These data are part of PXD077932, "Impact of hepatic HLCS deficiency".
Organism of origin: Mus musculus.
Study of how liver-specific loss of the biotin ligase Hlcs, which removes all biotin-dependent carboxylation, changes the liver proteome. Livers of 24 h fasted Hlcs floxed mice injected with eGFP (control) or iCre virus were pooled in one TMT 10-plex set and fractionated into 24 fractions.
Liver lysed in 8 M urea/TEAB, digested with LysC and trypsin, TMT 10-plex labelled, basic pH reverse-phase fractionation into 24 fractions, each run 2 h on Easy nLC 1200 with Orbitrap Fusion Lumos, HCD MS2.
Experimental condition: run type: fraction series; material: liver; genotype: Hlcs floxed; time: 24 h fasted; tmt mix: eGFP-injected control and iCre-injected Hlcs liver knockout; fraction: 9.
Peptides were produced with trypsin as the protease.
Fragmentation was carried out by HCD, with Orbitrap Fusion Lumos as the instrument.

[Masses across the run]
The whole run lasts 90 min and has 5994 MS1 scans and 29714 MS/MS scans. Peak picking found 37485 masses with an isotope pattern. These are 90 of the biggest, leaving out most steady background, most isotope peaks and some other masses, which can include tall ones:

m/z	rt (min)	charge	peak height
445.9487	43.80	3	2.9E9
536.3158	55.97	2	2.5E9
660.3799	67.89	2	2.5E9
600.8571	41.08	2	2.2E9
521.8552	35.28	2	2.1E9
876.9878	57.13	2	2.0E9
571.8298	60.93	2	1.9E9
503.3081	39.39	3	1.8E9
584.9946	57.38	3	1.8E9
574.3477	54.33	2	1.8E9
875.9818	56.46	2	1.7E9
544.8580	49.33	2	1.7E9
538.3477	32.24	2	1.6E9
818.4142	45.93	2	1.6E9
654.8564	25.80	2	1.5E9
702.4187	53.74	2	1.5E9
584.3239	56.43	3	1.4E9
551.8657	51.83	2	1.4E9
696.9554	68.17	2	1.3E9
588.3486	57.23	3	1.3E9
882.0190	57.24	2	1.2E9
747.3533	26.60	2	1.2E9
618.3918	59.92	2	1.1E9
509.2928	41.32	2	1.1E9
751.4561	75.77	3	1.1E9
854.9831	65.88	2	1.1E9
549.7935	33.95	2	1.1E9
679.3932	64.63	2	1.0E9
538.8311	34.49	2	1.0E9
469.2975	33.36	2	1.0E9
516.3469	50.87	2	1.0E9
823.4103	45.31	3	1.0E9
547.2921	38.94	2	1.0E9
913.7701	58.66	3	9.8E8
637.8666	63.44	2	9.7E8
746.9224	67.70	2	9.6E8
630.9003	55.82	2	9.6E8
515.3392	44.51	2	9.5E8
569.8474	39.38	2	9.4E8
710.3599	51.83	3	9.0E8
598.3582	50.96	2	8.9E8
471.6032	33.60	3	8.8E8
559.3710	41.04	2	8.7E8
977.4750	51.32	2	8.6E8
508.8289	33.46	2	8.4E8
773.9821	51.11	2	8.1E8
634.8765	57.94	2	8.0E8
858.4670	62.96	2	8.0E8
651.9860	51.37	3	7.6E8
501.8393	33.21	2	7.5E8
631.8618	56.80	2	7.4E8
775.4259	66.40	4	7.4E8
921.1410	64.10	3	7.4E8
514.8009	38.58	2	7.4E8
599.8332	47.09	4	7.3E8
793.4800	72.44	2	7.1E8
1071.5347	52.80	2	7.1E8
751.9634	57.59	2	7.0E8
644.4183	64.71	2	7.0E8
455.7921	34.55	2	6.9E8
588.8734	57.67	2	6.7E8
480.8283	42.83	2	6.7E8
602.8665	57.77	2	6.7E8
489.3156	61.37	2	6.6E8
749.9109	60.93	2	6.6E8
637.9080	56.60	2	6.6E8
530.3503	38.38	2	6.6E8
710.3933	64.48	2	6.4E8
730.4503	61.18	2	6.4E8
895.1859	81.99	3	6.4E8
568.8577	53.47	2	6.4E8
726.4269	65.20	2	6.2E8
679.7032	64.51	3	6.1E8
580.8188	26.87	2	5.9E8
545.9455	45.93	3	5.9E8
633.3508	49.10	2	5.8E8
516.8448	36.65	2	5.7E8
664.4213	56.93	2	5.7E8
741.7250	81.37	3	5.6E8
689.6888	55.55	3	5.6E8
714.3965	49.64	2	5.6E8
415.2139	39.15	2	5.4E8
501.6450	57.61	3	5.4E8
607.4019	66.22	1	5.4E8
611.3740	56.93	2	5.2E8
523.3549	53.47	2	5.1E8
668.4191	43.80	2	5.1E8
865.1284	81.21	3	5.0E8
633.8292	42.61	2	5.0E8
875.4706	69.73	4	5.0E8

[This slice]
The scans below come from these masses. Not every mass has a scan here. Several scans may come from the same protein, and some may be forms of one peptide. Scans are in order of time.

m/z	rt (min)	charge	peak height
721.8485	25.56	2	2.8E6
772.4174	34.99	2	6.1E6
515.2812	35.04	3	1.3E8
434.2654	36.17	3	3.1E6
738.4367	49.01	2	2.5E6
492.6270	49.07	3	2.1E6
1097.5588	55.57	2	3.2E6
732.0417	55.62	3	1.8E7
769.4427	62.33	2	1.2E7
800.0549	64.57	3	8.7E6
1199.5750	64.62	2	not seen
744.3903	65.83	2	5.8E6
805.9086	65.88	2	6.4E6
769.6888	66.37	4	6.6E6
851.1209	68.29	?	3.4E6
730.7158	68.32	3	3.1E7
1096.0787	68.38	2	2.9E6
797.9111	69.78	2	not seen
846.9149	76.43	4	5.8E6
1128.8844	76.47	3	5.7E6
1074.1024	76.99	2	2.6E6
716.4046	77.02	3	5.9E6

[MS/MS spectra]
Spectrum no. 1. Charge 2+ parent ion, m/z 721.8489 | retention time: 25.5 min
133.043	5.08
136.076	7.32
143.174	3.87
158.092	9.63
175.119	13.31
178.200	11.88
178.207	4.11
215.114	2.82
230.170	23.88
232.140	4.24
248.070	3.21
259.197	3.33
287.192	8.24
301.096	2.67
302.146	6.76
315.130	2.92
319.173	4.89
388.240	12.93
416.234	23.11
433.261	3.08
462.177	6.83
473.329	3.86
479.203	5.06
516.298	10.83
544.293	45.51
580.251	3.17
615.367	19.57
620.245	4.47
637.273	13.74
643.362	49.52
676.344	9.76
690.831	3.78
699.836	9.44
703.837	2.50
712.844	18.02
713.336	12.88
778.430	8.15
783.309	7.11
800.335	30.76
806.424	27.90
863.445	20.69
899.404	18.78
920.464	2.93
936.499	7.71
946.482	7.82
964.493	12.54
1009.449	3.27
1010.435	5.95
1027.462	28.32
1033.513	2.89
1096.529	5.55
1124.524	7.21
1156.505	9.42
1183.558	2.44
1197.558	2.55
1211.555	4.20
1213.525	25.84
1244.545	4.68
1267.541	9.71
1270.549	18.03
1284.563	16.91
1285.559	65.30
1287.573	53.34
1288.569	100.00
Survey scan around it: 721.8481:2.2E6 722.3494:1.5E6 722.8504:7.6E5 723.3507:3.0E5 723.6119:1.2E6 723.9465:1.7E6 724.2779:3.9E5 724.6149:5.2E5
Fragment annotation: 175.119 (y1+ +R), 232.140 (y2+ +G), 319.173 (y3+ +S), 479.203 (y4+ +C[Carbamidomethyl]), 580.251 (y5+ +T), 637.273 (y6+ +G), 800.335 (y7+ +Y), 899.404 (y8+ +V), 1027.462 (y9+ +Q), 1156.505 (y10+ +E), 287.192 (b1+ +[TMT6plex]-G), 416.234 (b2+ +E), 544.293 (b3+ +Q), 643.362 (b4+ +V), 806.424 (b5+ +Y), 863.445 (b6+ +G), 964.493 (b7+ +T), 1124.524 (b8+ +C[Carbamidomethyl]), 1211.555 (b9+ +S), 158.092 (y1-NH3+), 215.114 (y2-NH3+), 302.146 (y3-NH3+), 462.177 (y4-NH3+), 620.245 (y6-NH3+), 783.309 (y7-NH3+), 1009.449 (y9-H2O+), 1010.435 (y9-NH3+), 946.482 (b7-H2O+), 259.197 (a1+), 388.240 (a2+), 516.298 (a3+), 615.367 (a4+), 778.430 (a5+), 936.499 (a7+), 1096.529 (a8+), 1183.558 (a9+), 712.844 (p-H2O++), 713.336 (p-NH3++), 248.070 (C[Carbamidomethyl]S internal), 133.043 (imm(C(cam))), 136.076 (imm(Y)), 230.170 (tag ion)
Top hit: [TMT6plex]-GEQVYGTC[Carbamidomethyl]SGR (0.99)
From: Alpha-defensin 20 (Defa20, Q45VN2)

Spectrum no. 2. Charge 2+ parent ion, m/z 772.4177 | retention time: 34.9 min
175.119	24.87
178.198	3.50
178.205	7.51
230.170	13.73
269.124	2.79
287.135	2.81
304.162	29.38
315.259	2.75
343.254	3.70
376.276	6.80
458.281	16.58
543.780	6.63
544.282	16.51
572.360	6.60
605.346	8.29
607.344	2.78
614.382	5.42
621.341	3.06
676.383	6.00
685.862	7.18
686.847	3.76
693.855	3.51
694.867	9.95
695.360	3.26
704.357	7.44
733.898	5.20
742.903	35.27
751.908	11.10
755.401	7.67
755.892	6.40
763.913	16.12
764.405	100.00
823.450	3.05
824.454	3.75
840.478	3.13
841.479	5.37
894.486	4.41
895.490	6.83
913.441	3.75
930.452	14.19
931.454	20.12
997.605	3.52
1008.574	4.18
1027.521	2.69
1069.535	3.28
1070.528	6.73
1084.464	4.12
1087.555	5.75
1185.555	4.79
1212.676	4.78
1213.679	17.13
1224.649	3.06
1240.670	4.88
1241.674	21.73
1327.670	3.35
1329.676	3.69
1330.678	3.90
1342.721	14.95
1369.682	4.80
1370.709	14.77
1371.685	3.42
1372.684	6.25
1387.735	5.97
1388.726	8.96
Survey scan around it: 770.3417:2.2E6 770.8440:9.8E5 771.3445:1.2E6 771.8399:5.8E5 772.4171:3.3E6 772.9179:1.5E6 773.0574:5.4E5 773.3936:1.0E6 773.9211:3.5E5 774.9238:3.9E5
Fragment annotation: 175.119 (y1+ +R), 304.162 (y2+ +E), 704.357 (y6+), 930.452 (y8+ +PE), 543.780 (y9++ +R), 343.254 (b1+ +[TMT6plex]-I), 458.281 (b2+ +D), 614.382 (b3+ +R), 840.478 (b5+ +PE), 1240.670 (b9+), 287.135 (y2-NH3+), 1069.535 (y9-NH3+), 823.450 (b5-NH3+), 894.486 (b6-NH3+), 315.259 (a1+), 1212.676 (a9+), 230.170 (tag ion)
Top hit: [TMT6plex]-IDRPEAISEER (0.99)
From: Small COPII coat GTPase SAR1B (Sar1b, Q9CQC9)

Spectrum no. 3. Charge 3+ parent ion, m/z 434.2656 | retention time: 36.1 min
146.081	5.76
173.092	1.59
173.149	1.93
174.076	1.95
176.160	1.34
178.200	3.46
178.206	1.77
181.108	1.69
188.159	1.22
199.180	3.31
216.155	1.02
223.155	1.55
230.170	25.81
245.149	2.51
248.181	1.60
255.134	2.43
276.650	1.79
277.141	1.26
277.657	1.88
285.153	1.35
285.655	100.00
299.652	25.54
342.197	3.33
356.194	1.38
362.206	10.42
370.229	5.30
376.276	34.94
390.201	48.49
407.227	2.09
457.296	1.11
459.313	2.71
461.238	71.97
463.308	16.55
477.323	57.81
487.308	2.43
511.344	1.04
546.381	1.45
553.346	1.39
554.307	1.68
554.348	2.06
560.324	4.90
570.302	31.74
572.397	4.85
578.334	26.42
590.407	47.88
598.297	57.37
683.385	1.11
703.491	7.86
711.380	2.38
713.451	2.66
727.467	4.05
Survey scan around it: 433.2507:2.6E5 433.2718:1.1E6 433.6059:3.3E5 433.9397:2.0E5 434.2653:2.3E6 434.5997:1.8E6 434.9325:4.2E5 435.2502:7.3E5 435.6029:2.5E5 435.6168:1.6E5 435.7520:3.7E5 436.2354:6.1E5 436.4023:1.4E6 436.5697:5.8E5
Fragment annotation: 376.276 (y1+ +K[TMT6plex]), 477.323 (y2+ +T), 590.407 (y3+ +L), 703.491 (y4+ +I), 390.201 (b1+ +[TMT6plex]-C[Carbamidomethyl]), 461.238 (b2+ +A), 598.297 (b3+ +H), 299.652 (b3++), 711.380 (b4+ +I), 356.194 (b4++), 459.313 (y2-H2O+), 572.397 (y3-H2O+), 362.206 (a1+), 570.302 (a3+), 683.385 (a4+), 230.170 (tag ion)
Top hit: [TMT6plex]-C[Carbamidomethyl]AHILTK[TMT6plex] (0.99)
From: Coatomer subunit gamma-1 (Copg1, Q9QZE5)

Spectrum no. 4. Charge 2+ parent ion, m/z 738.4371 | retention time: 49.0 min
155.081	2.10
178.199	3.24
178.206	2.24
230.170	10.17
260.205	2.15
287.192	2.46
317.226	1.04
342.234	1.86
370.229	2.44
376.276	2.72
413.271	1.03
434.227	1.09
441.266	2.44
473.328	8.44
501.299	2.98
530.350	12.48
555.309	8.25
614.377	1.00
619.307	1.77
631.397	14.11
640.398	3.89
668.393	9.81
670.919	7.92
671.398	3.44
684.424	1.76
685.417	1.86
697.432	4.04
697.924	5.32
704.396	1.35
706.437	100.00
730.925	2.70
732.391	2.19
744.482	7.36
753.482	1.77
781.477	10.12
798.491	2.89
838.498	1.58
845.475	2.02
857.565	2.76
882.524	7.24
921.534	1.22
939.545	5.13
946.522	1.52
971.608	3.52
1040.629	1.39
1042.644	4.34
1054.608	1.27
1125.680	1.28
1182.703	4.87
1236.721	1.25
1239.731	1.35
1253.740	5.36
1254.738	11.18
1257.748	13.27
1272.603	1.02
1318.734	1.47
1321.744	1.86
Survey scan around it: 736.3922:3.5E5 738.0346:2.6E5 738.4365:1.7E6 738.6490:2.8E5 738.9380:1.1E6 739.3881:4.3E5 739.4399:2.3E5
Fragment annotation: 376.276 (y1+ +K[TMT6plex]), 473.328 (y2+ +P), 530.350 (y3+ +G), 631.397 (y4+ +T), 744.482 (y5+ +L), 857.565 (y6+ +L), 971.608 (y7+ +N), 1042.644 (y8+ +A), 287.192 (b1+ +[TMT6plex]-G), 434.227 (b2+ +M[Oxidation]), 619.307 (b4+ +AN), 732.391 (b5+ +L), 845.475 (b6+ +L), 946.522 (b7+ +T), 614.377 (y4-NH3+), 1125.680 (y9-CH4SO+), 370.229 (b2-CH4SO+), 441.266 (b3-CH4SO+), 555.309 (b4-CH4SO+), 668.393 (b5-CH4SO+), 781.477 (b6-CH4SO+), 882.524 (b7-CH4SO+), 939.545 (b8-CH4SO+), 704.396 (a5+), 706.437 (p-CH4SO++), 230.170 (tag ion)
Top hit: [TMT6plex]-GM[Oxidation]ANLLTGPK[TMT6plex] (0.99)
From: Synaptic vesicle membrane protein VAT-1 homolog (Vat1, Q62465)

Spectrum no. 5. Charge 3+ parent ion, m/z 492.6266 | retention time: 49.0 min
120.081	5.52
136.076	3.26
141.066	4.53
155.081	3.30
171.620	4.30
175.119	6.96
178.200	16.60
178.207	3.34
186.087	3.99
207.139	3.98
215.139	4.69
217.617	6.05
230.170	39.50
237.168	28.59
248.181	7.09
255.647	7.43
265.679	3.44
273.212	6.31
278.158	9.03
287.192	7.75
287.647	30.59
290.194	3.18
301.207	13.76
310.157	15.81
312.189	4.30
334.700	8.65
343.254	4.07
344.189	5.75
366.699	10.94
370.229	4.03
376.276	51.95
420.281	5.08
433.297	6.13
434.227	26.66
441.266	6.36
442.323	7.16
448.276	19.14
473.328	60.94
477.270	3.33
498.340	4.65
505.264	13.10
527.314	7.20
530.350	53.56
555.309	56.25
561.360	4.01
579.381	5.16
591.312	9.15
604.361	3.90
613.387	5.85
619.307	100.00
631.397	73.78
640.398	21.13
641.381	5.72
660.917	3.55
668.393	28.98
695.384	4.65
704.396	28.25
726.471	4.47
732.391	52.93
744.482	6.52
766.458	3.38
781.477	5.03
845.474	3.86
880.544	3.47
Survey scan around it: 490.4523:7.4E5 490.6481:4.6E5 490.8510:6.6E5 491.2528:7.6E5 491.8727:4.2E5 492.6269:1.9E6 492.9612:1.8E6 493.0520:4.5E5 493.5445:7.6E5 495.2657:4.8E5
Same neutral mass as scan 4, at another charge and at about the same time. Recurring here: that scan's b4+, b5+, b6+, y1+, y2+, y3+, y4+ and y5+.
Fragment annotation: 376.276 (y1+ +K[TMT6plex]), 473.328 (y2+ +P), 237.168 (y2++), 530.350 (y3+ +G), 265.679 (y3++), 631.397 (y4+ +T), 744.482 (y5+ +L), 287.192 (b1+ +[TMT6plex]-G), 434.227 (b2+ +M[Oxidation]), 505.264 (b3+ +A), 619.307 (b4+ +N), 732.391 (b5+ +L), 845.474 (b6+ +L), 613.387 (y4-H2O+), 726.471 (y5-H2O+), 420.281 (y6-H2O++), 370.229 (b2-CH4SO+), 441.266 (b3-CH4SO+), 555.309 (b4-CH4SO+), 668.393 (b5-CH4SO+), 781.477 (b6-CH4SO+), 477.270 (a3+), 591.312 (a4+), 704.396 (a5+), 155.081 (GP internal), 186.087 (AN internal), 215.139 (LT internal), 230.170 (tag ion)
Top hit: [TMT6plex]-GM[Oxidation]ANLLTGPK[TMT6plex] (0.99)
From: Synaptic vesicle membrane protein VAT-1 homolog (Vat1, Q62465)

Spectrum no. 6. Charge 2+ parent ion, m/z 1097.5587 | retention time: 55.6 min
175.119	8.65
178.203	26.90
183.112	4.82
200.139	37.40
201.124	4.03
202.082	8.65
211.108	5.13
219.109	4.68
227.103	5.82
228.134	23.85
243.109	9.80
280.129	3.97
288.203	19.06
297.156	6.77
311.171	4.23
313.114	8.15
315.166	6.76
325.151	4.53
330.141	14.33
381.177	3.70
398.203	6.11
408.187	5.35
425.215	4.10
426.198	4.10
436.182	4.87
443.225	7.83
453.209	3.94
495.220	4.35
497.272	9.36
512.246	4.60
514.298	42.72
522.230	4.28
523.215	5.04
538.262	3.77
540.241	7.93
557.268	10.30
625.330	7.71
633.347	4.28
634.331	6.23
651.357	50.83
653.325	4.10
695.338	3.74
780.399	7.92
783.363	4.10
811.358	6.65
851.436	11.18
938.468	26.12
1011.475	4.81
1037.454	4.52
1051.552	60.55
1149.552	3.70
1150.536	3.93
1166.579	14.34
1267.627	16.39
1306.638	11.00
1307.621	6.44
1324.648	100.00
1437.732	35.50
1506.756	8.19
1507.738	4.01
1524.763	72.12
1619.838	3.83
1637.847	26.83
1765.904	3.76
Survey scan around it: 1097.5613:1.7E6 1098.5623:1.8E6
Fragment annotation: 175.119 (y1+ +R), 288.203 (y2+ +L), 514.298 (y4+ +PE), 651.357 (y5+ +H), 780.399 (y6+ +E), 851.436 (y7+ +A), 938.468 (y8+ +S), 1051.552 (y9+ +I), 1166.579 (y10+ +D), 1267.627 (y11+ +T), 1324.648 (y12+ +G), 1437.732 (y13+ +I), 1524.763 (y14+ +S), 1637.847 (y15+ +L), 1765.904 (y16+ +Q), 228.134 (b2+ +NI), 315.166 (b3+ +S), 557.268 (b5+ +NQ), 497.272 (y4-NH3+), 633.347 (y5-H2O+), 634.331 (y5-NH3+), 1149.552 (y10-NH3+), 1306.638 (y12-H2O+), 1307.621 (y12-NH3+), 1506.756 (y14-H2O+), 1507.738 (y14-NH3+), 1619.838 (y15-H2O+), 211.108 (b2-NH3+), 297.156 (b3-H2O+), 540.241 (b5-NH3+), 653.325 (b6-NH3+), 200.139 (a2+), 183.112 (IS-H2O internal), 201.124 (IS internal), 202.082 (SN internal), 227.103 (PE internal), 243.109 (NQ internal), 330.141 (SNQ internal), 443.225 (ISNQ internal)
Top hit: NISNQLSIGTDISAEHPELR (0.99)
From: Secernin-2 (Scrn2, Q8VCA8)

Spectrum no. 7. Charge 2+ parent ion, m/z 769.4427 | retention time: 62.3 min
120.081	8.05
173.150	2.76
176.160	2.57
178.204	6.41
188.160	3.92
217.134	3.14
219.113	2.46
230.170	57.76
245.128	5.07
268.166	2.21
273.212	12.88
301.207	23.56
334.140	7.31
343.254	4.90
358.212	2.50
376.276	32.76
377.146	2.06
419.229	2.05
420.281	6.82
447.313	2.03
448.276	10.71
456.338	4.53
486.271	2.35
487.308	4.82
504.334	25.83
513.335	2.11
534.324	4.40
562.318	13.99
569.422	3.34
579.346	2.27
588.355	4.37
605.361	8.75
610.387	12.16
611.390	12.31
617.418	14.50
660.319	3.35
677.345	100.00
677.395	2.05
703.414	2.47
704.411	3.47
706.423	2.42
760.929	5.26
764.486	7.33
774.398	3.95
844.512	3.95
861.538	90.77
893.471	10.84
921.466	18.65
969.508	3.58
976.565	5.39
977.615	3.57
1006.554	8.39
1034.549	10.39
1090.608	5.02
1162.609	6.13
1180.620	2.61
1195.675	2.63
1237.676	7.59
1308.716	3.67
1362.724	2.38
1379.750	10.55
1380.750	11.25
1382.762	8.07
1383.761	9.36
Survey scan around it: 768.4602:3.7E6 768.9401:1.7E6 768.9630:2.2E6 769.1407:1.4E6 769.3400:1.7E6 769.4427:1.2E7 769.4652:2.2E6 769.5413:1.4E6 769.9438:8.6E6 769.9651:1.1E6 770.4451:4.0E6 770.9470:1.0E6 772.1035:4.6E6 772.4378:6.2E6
Fragment annotation: 376.276 (y1+ +K[TMT6plex]), 504.334 (y2+ +Q), 617.418 (y3+ +I), 764.486 (y4+ +F), 861.538 (y5+ +P), 976.565 (y6+ +D), 1090.608 (y7+ +N), 1237.676 (y8+ +F), 301.207 (b1+ +[TMT6plex]-A), 448.276 (b2+ +F), 562.318 (b3+ +N), 677.345 (b4+ +D), 774.398 (b5+ +P), 921.466 (b6+ +F), 1034.549 (b7+ +I), 1162.609 (b8+ +Q), 487.308 (y2-NH3+), 844.512 (y5-NH3+), 660.319 (b4-NH3+), 273.212 (a1+), 420.281 (a2+), 534.324 (a3+), 893.471 (a6+), 1006.554 (a7+), 760.929 (p-NH3++), 217.134 (PF-CO internal), 245.128 (PF internal), 358.212 (PFI internal), 377.146 (FND internal), 486.271 (PFIQ internal), 120.081 (imm(F)), 230.170 (tag ion)
Top hit: [TMT6plex]-AFNDPFIQK[TMT6plex] (0.99)
From: Heat shock protein 105 kDa (Hsph1, Q61699)

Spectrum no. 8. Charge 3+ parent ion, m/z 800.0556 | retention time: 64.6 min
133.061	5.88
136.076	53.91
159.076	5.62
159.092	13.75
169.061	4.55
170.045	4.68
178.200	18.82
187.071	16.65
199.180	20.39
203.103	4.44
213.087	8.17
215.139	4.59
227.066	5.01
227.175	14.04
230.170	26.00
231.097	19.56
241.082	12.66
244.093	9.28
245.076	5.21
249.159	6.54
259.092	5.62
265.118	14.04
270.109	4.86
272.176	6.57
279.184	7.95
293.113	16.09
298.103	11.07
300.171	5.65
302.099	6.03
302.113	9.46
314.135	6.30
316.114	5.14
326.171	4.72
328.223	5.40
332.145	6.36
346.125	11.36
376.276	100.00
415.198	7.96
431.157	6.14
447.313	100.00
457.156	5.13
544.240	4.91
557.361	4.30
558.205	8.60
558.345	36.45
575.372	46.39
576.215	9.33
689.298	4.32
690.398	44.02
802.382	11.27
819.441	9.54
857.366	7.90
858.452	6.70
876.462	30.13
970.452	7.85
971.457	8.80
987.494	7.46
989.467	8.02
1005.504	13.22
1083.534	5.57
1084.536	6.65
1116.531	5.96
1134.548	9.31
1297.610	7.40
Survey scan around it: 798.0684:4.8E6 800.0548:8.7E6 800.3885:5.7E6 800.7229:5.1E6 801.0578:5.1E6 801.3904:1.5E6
Fragment annotation: 376.276 (y1+ +K[TMT6plex]), 447.313 (y2+ +A), 575.372 (y3+ +Q), 690.398 (y4+ +D), 819.441 (y5+ +E), 876.462 (y6+ +G), 1005.504 (y7+ +E), 1134.548 (y8+ +E), 1297.610 (y9+ +Y), 971.457 (y14++), 227.175 (b2+ +LL), 328.223 (b3+ +T), 802.382 (b7+), 557.361 (y3-H2O+), 558.345 (y3-NH3+), 858.452 (y6-H2O+), 987.494 (y7-H2O+), 1116.531 (y8-H2O+), 970.452 (b8-H2O+), 1083.534 (b9-H2O+), 199.180 (a2+), 159.076 (EG-CO internal), 169.061 (EG-H2O internal), 187.071 (EG internal), 203.103 (TE-CO internal), 213.087 (TE-H2O internal), 215.139 (LT internal), 227.066 (ED-H2O internal), 231.097 (TE internal), 241.082 (EE-H2O internal), 244.093 (DQ internal), 245.076 (ED internal), 259.092 (EE internal), 265.118 (YE-CO internal), 272.176 (WL-CO internal), 293.113 (YE internal), 298.103 (EEG-H2O internal), 300.171 (WL internal), 302.099 (GED internal), 302.113 (DW internal), 314.135 (TET-H2O internal), 316.114 (EEG internal), 332.145 (TET internal), 346.125 (TED internal), 415.198 (DWL internal), 431.157 (EDW internal), 544.240 (EDWL internal), 136.076 (imm(Y)), 159.092 (imm(W)), 230.170 (tag ion), 1084.536 (b9-H2O+ M+1)
Top hit: LLTETEDWLYEEGEDQAK[TMT6plex] (0.99)
From: Heat shock protein 105 kDa (Hsph1, Q61699)

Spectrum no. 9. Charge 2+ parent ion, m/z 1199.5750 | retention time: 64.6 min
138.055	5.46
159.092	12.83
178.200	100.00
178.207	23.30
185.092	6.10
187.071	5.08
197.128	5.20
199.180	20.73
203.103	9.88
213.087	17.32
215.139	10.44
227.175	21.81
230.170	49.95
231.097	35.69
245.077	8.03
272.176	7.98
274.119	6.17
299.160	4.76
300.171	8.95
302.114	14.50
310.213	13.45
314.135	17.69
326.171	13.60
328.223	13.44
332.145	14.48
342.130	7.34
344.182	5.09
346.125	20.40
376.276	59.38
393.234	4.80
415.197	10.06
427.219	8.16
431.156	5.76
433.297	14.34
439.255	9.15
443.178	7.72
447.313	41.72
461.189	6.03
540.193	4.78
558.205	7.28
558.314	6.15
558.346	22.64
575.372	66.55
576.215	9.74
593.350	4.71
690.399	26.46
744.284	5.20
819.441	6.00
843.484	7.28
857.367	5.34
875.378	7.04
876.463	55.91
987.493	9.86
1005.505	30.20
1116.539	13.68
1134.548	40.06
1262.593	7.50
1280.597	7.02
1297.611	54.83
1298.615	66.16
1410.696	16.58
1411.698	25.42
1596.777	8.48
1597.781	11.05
Same neutral mass as scan 8, in a different charge state and at about the same time. Recurring here: scan 8's y2+, y3+, y4+, y5+, y6+, y7+, y8+ and y9+.
Fragment annotation: 376.276 (y1+ +K[TMT6plex]), 447.313 (y2+ +A), 575.372 (y3+ +Q), 690.399 (y4+ +D), 819.441 (y5+ +E), 876.463 (y6+ +G), 1005.505 (y7+ +E), 1134.548 (y8+ +E), 1297.611 (y9+ +Y), 1410.696 (y10+ +L), 1596.777 (y11+ +W), 227.175 (b2+ +LL), 328.223 (b3+ +T), 558.314 (b5+ +ET), 558.346 (y3-NH3+), 987.493 (y7-H2O+), 1116.539 (y8-H2O+), 1280.597 (y9-NH3+), 310.213 (b3-H2O+), 439.255 (b4-H2O+), 199.180 (a2+), 187.071 (EG internal), 197.128 (LT-H2O internal), 203.103 (TE-CO internal), 213.087 (TE-H2O internal), 215.139 (LT internal), 231.097 (TE internal), 245.077 (ED internal), 272.176 (WL-CO internal), 274.119 (DW-CO internal), 300.171 (WL internal), 302.114 (DW internal), 314.135 (TET-H2O internal), 326.171 (LTE-H2O internal), 332.145 (TET internal), 344.182 (LTE internal), 346.125 (TED internal), 415.197 (DWL internal), 431.156 (EDW internal), 461.189 (TETE internal), 159.092 (imm(W)), 230.170 (tag ion), 1298.615 (y9+ M+1), 1411.698 (y10+ M+1), 1597.781 (y11+ M+1)
Top hit: LLTETEDWLYEEGEDQAK[TMT6plex] (0.99)
From: Heat shock protein 105 kDa (Hsph1, Q61699)

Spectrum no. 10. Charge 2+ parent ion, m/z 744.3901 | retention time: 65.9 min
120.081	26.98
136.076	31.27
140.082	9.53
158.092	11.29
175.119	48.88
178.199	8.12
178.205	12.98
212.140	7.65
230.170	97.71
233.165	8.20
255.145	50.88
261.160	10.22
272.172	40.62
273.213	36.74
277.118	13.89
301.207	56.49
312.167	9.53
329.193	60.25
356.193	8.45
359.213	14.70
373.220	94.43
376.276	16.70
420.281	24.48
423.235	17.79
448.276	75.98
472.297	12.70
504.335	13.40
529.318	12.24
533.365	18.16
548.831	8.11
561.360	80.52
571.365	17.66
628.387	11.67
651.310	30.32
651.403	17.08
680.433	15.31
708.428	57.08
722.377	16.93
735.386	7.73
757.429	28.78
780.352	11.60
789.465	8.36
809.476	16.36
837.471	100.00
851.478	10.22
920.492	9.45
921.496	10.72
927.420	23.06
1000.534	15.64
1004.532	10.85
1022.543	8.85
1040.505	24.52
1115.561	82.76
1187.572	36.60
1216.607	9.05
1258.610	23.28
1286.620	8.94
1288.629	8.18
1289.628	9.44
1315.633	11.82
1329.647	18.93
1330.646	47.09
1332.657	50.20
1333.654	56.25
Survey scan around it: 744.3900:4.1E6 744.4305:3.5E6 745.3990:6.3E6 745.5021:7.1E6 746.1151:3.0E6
Fragment annotation: 175.119 (y1+ +R), 272.172 (y2+ +P), 373.220 (y3+ +T), 651.310 (y5+ +YD), 780.352 (y6+ +E), 927.420 (y7+ +F), 1040.505 (y8+ +L), 1187.572 (y9+ +F), 301.207 (b1+ +[TMT6plex]-A), 448.276 (b2+ +F), 561.360 (b3+ +L), 708.428 (b4+ +F), 837.471 (b5+ +E), 1000.534 (b6+ +Y), 1115.561 (b7+ +D), 1216.607 (b8+ +T), 158.092 (y1-NH3+), 255.145 (y2-NH3+), 356.193 (y3-NH3+), 273.213 (a1+), 420.281 (a2+), 533.365 (a3+), 680.433 (a4+), 809.476 (a5+), 735.386 (p-H2O++), 233.165 (FL-CO internal), 261.160 (FL internal), 277.118 (FE internal), 120.081 (imm(F)), 136.076 (imm(Y)), 230.170 (tag ion)
Top hit: [TMT6plex]-AFLFEYDTPR (0.99)
From: P2X purinoceptor (P2rx4, Q9Z257)
Probable co-eluting peptide: [TMT6plex]-ELGVEYTLPPLHFQK[TMT6plex] (3+), giving 376.276 (y1+), 472.297 (b2+), 504.335 (y2+), 529.318 (b3+), 628.387 (b4+), 651.403 (y3+), 757.429 (b5+), 920.492 (b6+)

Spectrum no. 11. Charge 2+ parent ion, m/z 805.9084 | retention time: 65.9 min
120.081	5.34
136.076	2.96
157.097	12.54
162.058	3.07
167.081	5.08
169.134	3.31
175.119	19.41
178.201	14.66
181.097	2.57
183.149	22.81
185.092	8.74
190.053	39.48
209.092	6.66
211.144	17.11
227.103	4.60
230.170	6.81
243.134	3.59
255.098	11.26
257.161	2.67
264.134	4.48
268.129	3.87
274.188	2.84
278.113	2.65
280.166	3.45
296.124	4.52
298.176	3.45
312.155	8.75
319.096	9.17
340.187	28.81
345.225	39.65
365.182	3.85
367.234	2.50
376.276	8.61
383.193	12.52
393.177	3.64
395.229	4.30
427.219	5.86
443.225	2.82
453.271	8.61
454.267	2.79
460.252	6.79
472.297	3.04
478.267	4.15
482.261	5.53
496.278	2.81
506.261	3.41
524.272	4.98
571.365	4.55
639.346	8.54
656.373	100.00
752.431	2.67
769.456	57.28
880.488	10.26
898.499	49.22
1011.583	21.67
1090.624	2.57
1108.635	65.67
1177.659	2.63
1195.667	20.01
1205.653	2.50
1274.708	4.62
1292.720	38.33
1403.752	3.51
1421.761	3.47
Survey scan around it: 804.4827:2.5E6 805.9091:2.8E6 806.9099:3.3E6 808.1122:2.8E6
Fragment annotation: 175.119 (y1+ +R), 274.188 (y2+ +V), 345.225 (y3+ +A), 460.252 (y4+ +D), 656.373 (y6+ +PV), 769.456 (y7+ +L), 898.499 (y8+ +E), 1011.583 (y9+ +L), 1108.635 (y10+ +P), 1195.667 (y11+ +S), 1292.720 (y12+ +P), 1421.761 (y13+ +E), 190.053 (b1+ +[Acetyl]-M[Oxidation]), 319.096 (b2+ +E), 257.161 (y2-NH3+), 443.225 (y4-NH3+), 639.346 (y6-NH3+), 752.431 (y7-NH3+), 880.488 (y8-H2O+), 1090.624 (y10-H2O+), 1177.659 (y11-H2O+), 1274.708 (y12-H2O+), 1403.752 (y13-H2O+), 255.098 (b2-CH4SO+), 162.058 (a1+), 157.097 (PS-CO internal), 167.081 (PS-H2O internal), 183.149 (PL-CO internal), 185.092 (PS internal), 209.092 (EP-H2O internal), 211.144 (PL internal), 227.103 (EP internal), 243.134 (LE internal), 280.166 (SPL-H2O internal), 298.176 (SPL internal), 312.155 (PVD internal), 340.187 (PLE internal), 383.193 (PVDA internal), 395.229 (PSPL internal), 427.219 (SPLE internal), 453.271 (PLEL internal), 482.261 (PVDAV internal), 524.272 (PSPLE internal)
Top hit: [Acetyl]-M[Oxidation]EPSPLELPVDAVR (0.99)
From: Kynureninase (Kynu, Q9CXF0)

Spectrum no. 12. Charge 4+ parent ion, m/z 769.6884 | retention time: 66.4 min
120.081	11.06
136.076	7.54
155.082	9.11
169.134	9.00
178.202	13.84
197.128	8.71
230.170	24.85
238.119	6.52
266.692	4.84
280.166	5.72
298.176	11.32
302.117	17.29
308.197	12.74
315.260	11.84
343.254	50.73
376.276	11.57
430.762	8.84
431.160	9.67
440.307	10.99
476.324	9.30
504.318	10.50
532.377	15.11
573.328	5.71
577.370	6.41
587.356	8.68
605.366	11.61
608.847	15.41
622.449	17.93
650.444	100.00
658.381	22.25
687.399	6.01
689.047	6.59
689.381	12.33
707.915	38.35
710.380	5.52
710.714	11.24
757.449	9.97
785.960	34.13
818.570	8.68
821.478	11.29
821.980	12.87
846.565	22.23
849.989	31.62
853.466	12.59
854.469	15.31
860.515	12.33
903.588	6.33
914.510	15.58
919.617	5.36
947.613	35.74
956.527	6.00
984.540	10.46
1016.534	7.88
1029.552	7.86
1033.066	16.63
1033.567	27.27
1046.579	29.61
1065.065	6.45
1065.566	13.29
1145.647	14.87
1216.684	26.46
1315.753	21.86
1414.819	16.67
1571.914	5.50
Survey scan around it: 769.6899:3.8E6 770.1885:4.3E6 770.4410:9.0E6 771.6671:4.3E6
Fragment annotation: 376.276 (y1+ +K[TMT6plex]), 532.377 (y2+ +R), 266.692 (y2++), 860.515 (y6+), 430.762 (y6++), 1046.579 (y8+ +GE), 1145.647 (y9+ +V), 573.328 (y9++), 1216.684 (y10+ +A), 608.847 (y10++), 1315.753 (y11+ +V), 658.381 (y11++), 1414.819 (y12+ +V), 707.915 (y12++), 757.449 (y13++ +V), 785.960 (y14++ +G), 821.478 (y15++ +A), 849.989 (y16++ +G), 914.510 (y17++ +E), 1016.534 (y19++ +GM[Oxidation]), 1065.065 (y20++ +P), 710.380 (y20+++), 343.254 (b1+ +[TMT6plex]-L), 440.307 (b2+ +P), 650.444 (b4+ +PL), 846.565 (b6+ +PV), 947.613 (b7+ +T), 687.399 (y4-NH3+), 1029.552 (y8-NH3+), 984.540 (y19-CH4SO++), 1033.066 (y20-CH4SO++), 315.260 (a1+), 622.449 (a4+), 818.570 (a6+), 919.617 (a7+), 155.082 (PG internal), 169.134 (PV-CO internal), 197.128 (PV internal), 280.166 (PVT-H2O internal), 298.176 (PVT internal), 302.117 (PGM[Oxidation] internal), 308.197 (PPL internal), 431.160 (PGM[Oxidation]E internal), 504.318 (PPLPV internal), 605.366 (PPLPVT internal), 230.170 (tag ion), 710.714 (y20+++ M+1), 821.980 (y15++ M+1), 1033.567 (y20-CH4SO++ M+1), 1065.566 (y20++ M+1)
Top hit: [TMT6plex]-LPPLPVTPGM[Oxidation]EGAGVVVAVGEGVGDRK[TMT6plex] (0.99)
From: Synaptic vesicle membrane protein VAT-1 homolog (Vat1, Q62465)

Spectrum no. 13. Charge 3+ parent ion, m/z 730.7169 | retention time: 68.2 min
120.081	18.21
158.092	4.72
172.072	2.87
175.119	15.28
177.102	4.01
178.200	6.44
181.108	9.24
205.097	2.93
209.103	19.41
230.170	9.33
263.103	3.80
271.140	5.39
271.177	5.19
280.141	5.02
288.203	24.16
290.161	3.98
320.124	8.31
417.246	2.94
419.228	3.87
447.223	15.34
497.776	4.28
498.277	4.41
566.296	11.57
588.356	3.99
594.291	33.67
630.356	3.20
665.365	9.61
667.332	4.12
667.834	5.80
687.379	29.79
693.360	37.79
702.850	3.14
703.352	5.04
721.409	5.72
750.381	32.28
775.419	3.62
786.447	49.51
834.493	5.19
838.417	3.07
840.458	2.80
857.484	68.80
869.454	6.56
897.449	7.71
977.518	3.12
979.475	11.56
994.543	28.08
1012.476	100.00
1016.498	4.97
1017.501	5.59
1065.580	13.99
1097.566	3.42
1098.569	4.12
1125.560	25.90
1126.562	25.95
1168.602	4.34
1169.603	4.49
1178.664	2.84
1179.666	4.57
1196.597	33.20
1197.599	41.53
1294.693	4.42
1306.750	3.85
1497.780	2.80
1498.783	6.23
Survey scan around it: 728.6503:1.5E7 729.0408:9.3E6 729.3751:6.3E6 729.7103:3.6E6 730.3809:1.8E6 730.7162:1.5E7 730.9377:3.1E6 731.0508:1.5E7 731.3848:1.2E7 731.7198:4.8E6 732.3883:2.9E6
Fragment annotation: 175.119 (y1+ +R), 288.203 (y2+ +L), 417.246 (y3+ +E), 630.356 (y5+ +NV), 687.379 (y6+ +G), 786.447 (y7+ +V), 857.484 (y8+ +A), 994.543 (y9+ +H), 497.776 (y9++), 1065.580 (y10+ +A), 1178.664 (y11+ +L), 1497.780 (y14+ +GFD), 447.223 (b2+ +[TMT6plex]-GC[Carbamidomethyl]), 594.291 (b3+ +F), 693.360 (b4+ +V), 750.381 (b5+ +G), 897.449 (b6+ +F), 1012.476 (b7+ +D), 1125.560 (b8+ +L), 1196.597 (b9+ +A), 667.332 (b10++ +H), 702.850 (b11++ +A), 158.092 (y1-NH3+), 271.177 (y2-NH3+), 840.458 (y8-NH3+), 977.518 (y9-NH3+), 419.228 (a2+), 566.296 (a3+), 665.365 (a4+), 869.454 (a6+), 1097.566 (a8+), 1168.602 (a9+), 172.072 (GN internal), 177.102 (GF-CO internal), 181.108 (AH-CO internal), 205.097 (GF internal), 209.103 (AH internal), 263.103 (FD internal), 271.140 (VGN internal), 280.141 (AHA internal), 320.124 (GFD internal), 120.081 (imm(F)), 230.170 (tag ion), 498.277 (y9++ M+1), 667.834 (b10++ M+1), 703.352 (b11++ M+1), 1098.569 (a8+ M+1), 1126.562 (b8+ M+1), 1169.603 (a9+ M+1), 1197.599 (b9+ M+1)
Top hit: [TMT6plex]-GC[Carbamidomethyl]FVGFDLAHAVGNVELR (0.99)
From: Kynureninase (Kynu, Q9CXF0)

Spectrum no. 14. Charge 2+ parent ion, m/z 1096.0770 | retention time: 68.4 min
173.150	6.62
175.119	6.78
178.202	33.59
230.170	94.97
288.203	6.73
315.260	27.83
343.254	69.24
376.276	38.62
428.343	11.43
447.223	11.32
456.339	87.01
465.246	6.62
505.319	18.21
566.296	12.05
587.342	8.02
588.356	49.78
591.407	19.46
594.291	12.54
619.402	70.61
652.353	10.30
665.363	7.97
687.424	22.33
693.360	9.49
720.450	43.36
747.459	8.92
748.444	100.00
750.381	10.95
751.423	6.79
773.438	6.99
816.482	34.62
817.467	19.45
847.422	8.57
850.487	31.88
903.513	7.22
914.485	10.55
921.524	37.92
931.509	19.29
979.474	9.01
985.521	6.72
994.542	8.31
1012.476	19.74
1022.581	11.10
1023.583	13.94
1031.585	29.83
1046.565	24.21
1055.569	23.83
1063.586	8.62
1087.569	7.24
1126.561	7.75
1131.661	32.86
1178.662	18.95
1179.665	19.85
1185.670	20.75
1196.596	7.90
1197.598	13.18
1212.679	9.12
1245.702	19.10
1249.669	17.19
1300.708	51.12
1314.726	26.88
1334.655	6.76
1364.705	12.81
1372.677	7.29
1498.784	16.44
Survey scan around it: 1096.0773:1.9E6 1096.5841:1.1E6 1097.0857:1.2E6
Fragment annotation: 175.119 (y1+ +R), 288.203 (y2+ +L), 994.542 (y9+), 1178.662 (y11+ +LA), 447.223 (b2+ +[TMT6plex]-GC[Carbamidomethyl]), 594.291 (b3+ +F), 693.360 (b4+ +V), 750.381 (b5+ +G), 1012.476 (b7+ +FD), 1196.596 (b9+ +LA), 566.296 (a3+), 665.363 (a4+), 230.170 (tag ion), 1179.665 (y11+ M+1), 1197.598 (b9+ M+1)
Top hit: [TMT6plex]-GC[Carbamidomethyl]FVGFDLAHAVGNVELR at M+1 (0.75)
From: Kynureninase (Kynu, Q9CXF0), if the peptide is right

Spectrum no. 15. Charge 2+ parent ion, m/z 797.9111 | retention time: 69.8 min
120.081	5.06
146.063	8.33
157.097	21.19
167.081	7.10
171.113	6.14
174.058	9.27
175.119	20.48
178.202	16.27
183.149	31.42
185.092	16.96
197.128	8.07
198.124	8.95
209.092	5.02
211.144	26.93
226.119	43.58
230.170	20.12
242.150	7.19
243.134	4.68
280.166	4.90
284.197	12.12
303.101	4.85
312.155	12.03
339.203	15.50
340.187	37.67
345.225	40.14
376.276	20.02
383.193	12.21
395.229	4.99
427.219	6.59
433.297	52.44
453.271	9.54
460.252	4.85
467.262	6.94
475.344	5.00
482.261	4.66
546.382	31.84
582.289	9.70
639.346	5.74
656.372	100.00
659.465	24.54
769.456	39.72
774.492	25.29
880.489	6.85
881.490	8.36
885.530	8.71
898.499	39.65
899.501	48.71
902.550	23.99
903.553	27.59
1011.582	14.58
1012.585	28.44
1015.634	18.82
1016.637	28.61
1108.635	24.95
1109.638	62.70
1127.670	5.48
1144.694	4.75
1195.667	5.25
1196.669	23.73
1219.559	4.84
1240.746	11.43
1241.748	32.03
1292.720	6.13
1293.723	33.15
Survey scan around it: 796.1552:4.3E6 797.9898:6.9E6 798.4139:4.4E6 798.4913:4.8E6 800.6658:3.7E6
Compared with scan 11, the neutral mass is about 15.99 Da lighter. The peaks in common include scan 11's y4+, y6+, y7+, y8+, y9+, y10+, y11+ and y12+. Moved by the same mass: scan 11's b1+ to 174.058, b2+ to 303.101.
Fragment annotation: 175.119 (y1+ +R), 345.225 (y3+ +AV), 460.252 (y4+ +D), 656.372 (y6+ +PV), 769.456 (y7+ +L), 898.499 (y8+ +E), 1011.582 (y9+ +L), 1108.635 (y10+ +P), 1195.667 (y11+ +S), 1292.720 (y12+ +P), 174.058 (b1+ +[Acetyl]-M), 303.101 (b2+ +E), 639.346 (y6-NH3+), 880.489 (y8-H2O+), 146.063 (a1+), 312.155 (PVD internal), 340.187 (PLE internal), 383.193 (PVDA internal), 395.229 (PSPL internal), 427.219 (SPLE internal), 453.271 (PLEL internal), 482.261 (PVDAV internal)
Top hit: [Acetyl]-MEPSPLELPVDAVR (0.99)
From: Kynureninase (Kynu, Q9CXF0)

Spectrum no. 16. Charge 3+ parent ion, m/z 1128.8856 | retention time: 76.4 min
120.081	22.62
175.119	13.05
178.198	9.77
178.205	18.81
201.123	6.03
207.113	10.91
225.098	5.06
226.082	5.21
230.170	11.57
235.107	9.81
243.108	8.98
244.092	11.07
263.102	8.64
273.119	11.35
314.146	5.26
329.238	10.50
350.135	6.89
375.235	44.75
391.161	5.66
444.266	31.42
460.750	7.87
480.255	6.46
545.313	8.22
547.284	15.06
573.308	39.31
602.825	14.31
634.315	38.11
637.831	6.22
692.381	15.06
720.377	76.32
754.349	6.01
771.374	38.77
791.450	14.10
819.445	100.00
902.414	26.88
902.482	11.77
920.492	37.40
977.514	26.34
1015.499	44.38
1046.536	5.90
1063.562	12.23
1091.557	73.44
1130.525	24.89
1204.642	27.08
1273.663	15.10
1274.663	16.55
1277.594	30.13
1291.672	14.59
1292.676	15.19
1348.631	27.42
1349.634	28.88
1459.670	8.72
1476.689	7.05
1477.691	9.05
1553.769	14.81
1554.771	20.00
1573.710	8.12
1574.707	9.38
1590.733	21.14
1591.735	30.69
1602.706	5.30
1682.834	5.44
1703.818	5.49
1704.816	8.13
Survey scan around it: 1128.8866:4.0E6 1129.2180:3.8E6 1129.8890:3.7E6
Fragment annotation: 175.119 (y1+ +R), 375.235 (y3+ +SI), 547.284 (y5+ +GD), 634.315 (y6+ +S), 771.374 (y7+ +H), 902.414 (y8+ +M), 1015.499 (y9+ +L), 1130.525 (y10+ +D), 1277.594 (y11+ +F), 1348.631 (y12+ +A), 1476.689 (y13+ +Q), 1590.733 (y14+ +N), 1703.818 (y15+ +I), 329.238 (b1+ +[TMT6plex]-V), 444.266 (b2+ +D), 573.308 (b3+ +E), 720.377 (b4+ +F), 819.445 (b5+ +V), 920.492 (b6+ +T), 977.514 (b7+ +G), 1091.557 (b8+ +N), 1204.642 (b9+ +L), 1291.672 (b10+ +S), 1553.769 (b12+ +FD), 754.349 (y7-NH3+), 1459.670 (y13-NH3+), 1573.710 (y14-NH3+), 902.482 (b6-H2O+), 1273.663 (b10-H2O+), 545.313 (a3+), 692.381 (a4+), 791.450 (a5+), 1063.562 (a8+), 201.123 (VT internal), 207.113 (SF-CO internal), 225.098 (HS internal), 235.107 (SF internal), 243.108 (NQ internal), 244.092 (DQ internal), 263.102 (FD internal), 273.119 (TGN internal), 314.146 (NQA internal), 350.135 (SFD internal), 391.161 (FDQ internal), 120.081 (imm(F)), 230.170 (tag ion), 1274.663 (b10-H2O+ M+1), 1292.676 (b10+ M+1), 1349.634 (y12+ M+1), 1477.691 (y13+ M+1), 1554.771 (b12+ M+1), 1574.707 (y14-NH3+ M+1), 1591.735 (y14+ M+1), 1704.816 (y15+ M+1)
Top hit: [TMT6plex]-VDEFVTGNLSFDQINQAFDLMHSGDSIR (0.99)
From: Alcohol dehydrogenase class-3 (Adh5, P28474)

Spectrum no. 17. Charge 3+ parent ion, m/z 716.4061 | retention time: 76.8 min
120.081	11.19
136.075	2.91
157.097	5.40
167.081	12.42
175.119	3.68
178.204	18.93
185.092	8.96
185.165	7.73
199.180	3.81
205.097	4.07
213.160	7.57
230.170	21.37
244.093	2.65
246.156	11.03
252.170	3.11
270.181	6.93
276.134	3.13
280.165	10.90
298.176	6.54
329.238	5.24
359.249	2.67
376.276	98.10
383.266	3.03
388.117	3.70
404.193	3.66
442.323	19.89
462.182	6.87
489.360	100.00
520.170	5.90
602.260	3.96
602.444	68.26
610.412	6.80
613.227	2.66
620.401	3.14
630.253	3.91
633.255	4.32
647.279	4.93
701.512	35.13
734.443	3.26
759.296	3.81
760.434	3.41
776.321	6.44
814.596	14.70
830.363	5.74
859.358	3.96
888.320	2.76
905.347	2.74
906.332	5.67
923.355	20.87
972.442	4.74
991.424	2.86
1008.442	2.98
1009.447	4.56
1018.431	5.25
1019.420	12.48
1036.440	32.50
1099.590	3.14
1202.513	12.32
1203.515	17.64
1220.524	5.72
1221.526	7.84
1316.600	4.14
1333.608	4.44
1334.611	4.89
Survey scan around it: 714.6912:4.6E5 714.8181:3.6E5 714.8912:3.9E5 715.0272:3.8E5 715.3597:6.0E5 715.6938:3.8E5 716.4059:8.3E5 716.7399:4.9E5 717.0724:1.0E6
Fragment annotation: 376.276 (y1+ +K[TMT6plex]), 489.360 (y2+ +L), 602.444 (y3+ +L), 701.512 (y4+ +V), 814.596 (y5+ +L), 205.097 (b2+ +FG), 276.134 (b3+ +A), 404.193 (b4+ +Q), 647.279 (b6+ +NE), 776.321 (b7+ +E), 923.355 (b8+ +M[Oxidation]), 1036.440 (b9+ +L), 1220.524 (b11+ +PS), 1333.608 (b12+ +I), 359.249 (y1-NH3+), 630.253 (b6-NH3+), 759.296 (b7-NH3+), 859.358 (b8-CH4SO+), 905.347 (b8-H2O+), 906.332 (b8-NH3+), 972.442 (b9-CH4SO+), 1018.431 (b9-H2O+), 1019.420 (b9-NH3+), 1202.513 (b11-H2O+), 1008.442 (a9+), 157.097 (PS-CO internal), 167.081 (PS-H2O internal), 185.092 (PS internal), 185.165 (LV-CO internal), 213.160 (LV internal), 244.093 (NE internal), 280.165 (LPS-H2O internal), 298.176 (LPS internal), 520.170 (NEEM[Oxidation] internal), 120.081 (imm(F)), 230.170 (tag ion), 1203.515 (b11-H2O+ M+1), 1221.526 (b11+ M+1), 1334.611 (b12+ M+1)
Top hit: FGAQNEEM[Oxidation]LPSILVLLK[TMT6plex] (0.99)
From: Coatomer subunit gamma-1 (Copg1, Q9QZE5)

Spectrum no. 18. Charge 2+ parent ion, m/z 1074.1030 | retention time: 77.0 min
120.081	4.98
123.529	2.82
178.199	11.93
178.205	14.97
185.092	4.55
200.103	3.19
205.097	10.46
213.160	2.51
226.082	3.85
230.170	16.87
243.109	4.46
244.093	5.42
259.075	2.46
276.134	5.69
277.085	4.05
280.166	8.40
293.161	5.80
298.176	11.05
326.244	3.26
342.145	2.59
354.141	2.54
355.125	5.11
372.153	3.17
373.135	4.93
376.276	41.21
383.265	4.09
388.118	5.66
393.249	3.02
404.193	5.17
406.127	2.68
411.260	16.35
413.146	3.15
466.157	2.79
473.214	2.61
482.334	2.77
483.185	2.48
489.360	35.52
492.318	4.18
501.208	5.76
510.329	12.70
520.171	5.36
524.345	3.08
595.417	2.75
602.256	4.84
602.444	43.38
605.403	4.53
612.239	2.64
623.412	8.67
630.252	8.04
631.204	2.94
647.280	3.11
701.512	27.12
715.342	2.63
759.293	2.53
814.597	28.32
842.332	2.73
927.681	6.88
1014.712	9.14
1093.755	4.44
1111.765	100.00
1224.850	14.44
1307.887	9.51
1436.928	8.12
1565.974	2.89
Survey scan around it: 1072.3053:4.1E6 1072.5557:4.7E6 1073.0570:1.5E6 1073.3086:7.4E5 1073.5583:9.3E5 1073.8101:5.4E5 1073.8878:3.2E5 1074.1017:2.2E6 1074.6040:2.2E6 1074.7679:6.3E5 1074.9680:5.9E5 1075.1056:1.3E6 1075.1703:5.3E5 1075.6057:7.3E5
The same neutral mass as scan 17, at another charge and at about the same time. Recurring here: that scan's b3+, b4+, b6+, y1+, y2+, y3+, y4+ and y5+.
Fragment annotation: 376.276 (y1+ +K[TMT6plex]), 489.360 (y2+ +L), 602.444 (y3+ +L), 701.512 (y4+ +V), 814.597 (y5+ +L), 927.681 (y6+ +I), 1014.712 (y7+ +S), 1111.765 (y8+ +P), 1224.850 (y9+ +L), 205.097 (b2+ +FG), 276.134 (b3+ +A), 404.193 (b4+ +Q), 647.280 (b6+ +NE), 1093.755 (y8-H2O+), 1307.887 (y10-CH4SO+), 1436.928 (y11-CH4SO+), 1565.974 (y12-CH4SO+), 501.208 (b5-NH3+), 630.252 (b6-NH3+), 759.293 (b7-NH3+), 185.092 (PS internal), 200.103 (AQ internal), 213.160 (LV internal), 226.082 (NE-H2O internal), 243.109 (QN internal), 244.093 (NE internal), 259.075 (EM[Oxidation]-H2O internal), 277.085 (EM[Oxidation] internal), 280.166 (LPS-H2O internal), 298.176 (LPS internal), 326.244 (ILV internal), 354.141 (QNE-H2O internal), 355.125 (NEE-H2O internal), 372.153 (QNE internal), 373.135 (NEE internal), 388.118 (EEM[Oxidation]-H2O internal), 406.127 (EEM[Oxidation] internal), 411.260 (LPSI internal), 510.329 (PSILV internal), 520.171 (NEEM[Oxidation] internal), 623.412 (PSILVL internal), 120.081 (imm(F)), 230.170 (tag ion)
Top hit: FGAQNEEM[Oxidation]LPSILVLLK[TMT6plex] (0.99)
From: Coatomer subunit gamma-1 (Copg1, Q9QZE5)

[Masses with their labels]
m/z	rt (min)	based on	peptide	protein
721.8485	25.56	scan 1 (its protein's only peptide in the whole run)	[TMT6plex]-GEQVYGTC[Carbamidomethyl]SGR	Defa20 (rests on one peptide)
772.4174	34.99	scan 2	[TMT6plex]-IDRPEAISEER	Sar1b
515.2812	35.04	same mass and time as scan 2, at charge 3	[TMT6plex]-IDRPEAISEER	Sar1b
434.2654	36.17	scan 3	[TMT6plex]-C[Carbamidomethyl]AHILTK[TMT6plex]	Copg1
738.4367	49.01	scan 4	[TMT6plex]-GM[Oxidation]ANLLTGPK[TMT6plex]	Vat1
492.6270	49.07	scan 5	[TMT6plex]-GM[Oxidation]ANLLTGPK[TMT6plex]	Vat1
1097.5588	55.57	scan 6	NISNQLSIGTDISAEHPELR	Scrn2
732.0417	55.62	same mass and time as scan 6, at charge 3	NISNQLSIGTDISAEHPELR	Scrn2
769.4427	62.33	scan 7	[TMT6plex]-AFNDPFIQK[TMT6plex]	Hsph1
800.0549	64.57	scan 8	LLTETEDWLYEEGEDQAK[TMT6plex]	Hsph1
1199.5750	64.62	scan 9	LLTETEDWLYEEGEDQAK[TMT6plex]	Hsph1
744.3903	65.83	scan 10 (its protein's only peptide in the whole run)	[TMT6plex]-AFLFEYDTPR	P2rx4 (rests on one peptide)
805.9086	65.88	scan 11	[Acetyl]-M[Oxidation]EPSPLELPVDAVR	Kynu
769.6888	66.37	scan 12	[TMT6plex]-LPPLPVTPGM[Oxidation]EGAGVVVAVGEGVGDRK[TMT6plex]	Vat1
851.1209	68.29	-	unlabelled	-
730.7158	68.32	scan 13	[TMT6plex]-GC[Carbamidomethyl]FVGFDLAHAVGNVELR	Kynu
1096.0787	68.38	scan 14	[TMT6plex]-GC[Carbamidomethyl]FVGFDLAHAVGNVELR at M+1 (uncertain)	Kynu, if the peptide is right
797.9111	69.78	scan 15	[Acetyl]-MEPSPLELPVDAVR	Kynu
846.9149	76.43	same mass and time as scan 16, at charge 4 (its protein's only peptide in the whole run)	[TMT6plex]-VDEFVTGNLSFDQINQAFDLMHSGDSIR	Adh5 (rests on one peptide)
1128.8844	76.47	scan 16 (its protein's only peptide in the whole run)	[TMT6plex]-VDEFVTGNLSFDQINQAFDLMHSGDSIR	Adh5 (rests on one peptide)
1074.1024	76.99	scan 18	FGAQNEEM[Oxidation]LPSILVLLK[TMT6plex]	Copg1
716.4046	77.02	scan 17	FGAQNEEM[Oxidation]LPSILVLLK[TMT6plex]	Copg1

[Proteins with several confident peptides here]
- Scans 3, 17 and 18: 2 peptides of Coatomer subunit gamma-1 (Copg1, Q9QZE5). These scans cover residues 44-50 and 498-514 of its 874 residues.
- Scans 4, 5 and 12: 2 peptides of Synaptic vesicle membrane protein VAT-1 homolog (Vat1, Q62465). These scans cover residues 116-142 and 299-308 of its 406 residues.
- Scans 7, 8 and 9: 2 peptides of Heat shock protein 105 kDa (Hsph1, Q61699). These scans cover residues 74-82 and 669-686 of its 858 residues.
- Scans 11, 13 and 15: 2 peptides of Kynureninase (Kynu, Q9CXF0). These scans cover residues 1-14 and 244-261 of its 464 residues. Scan 14 may belong here too.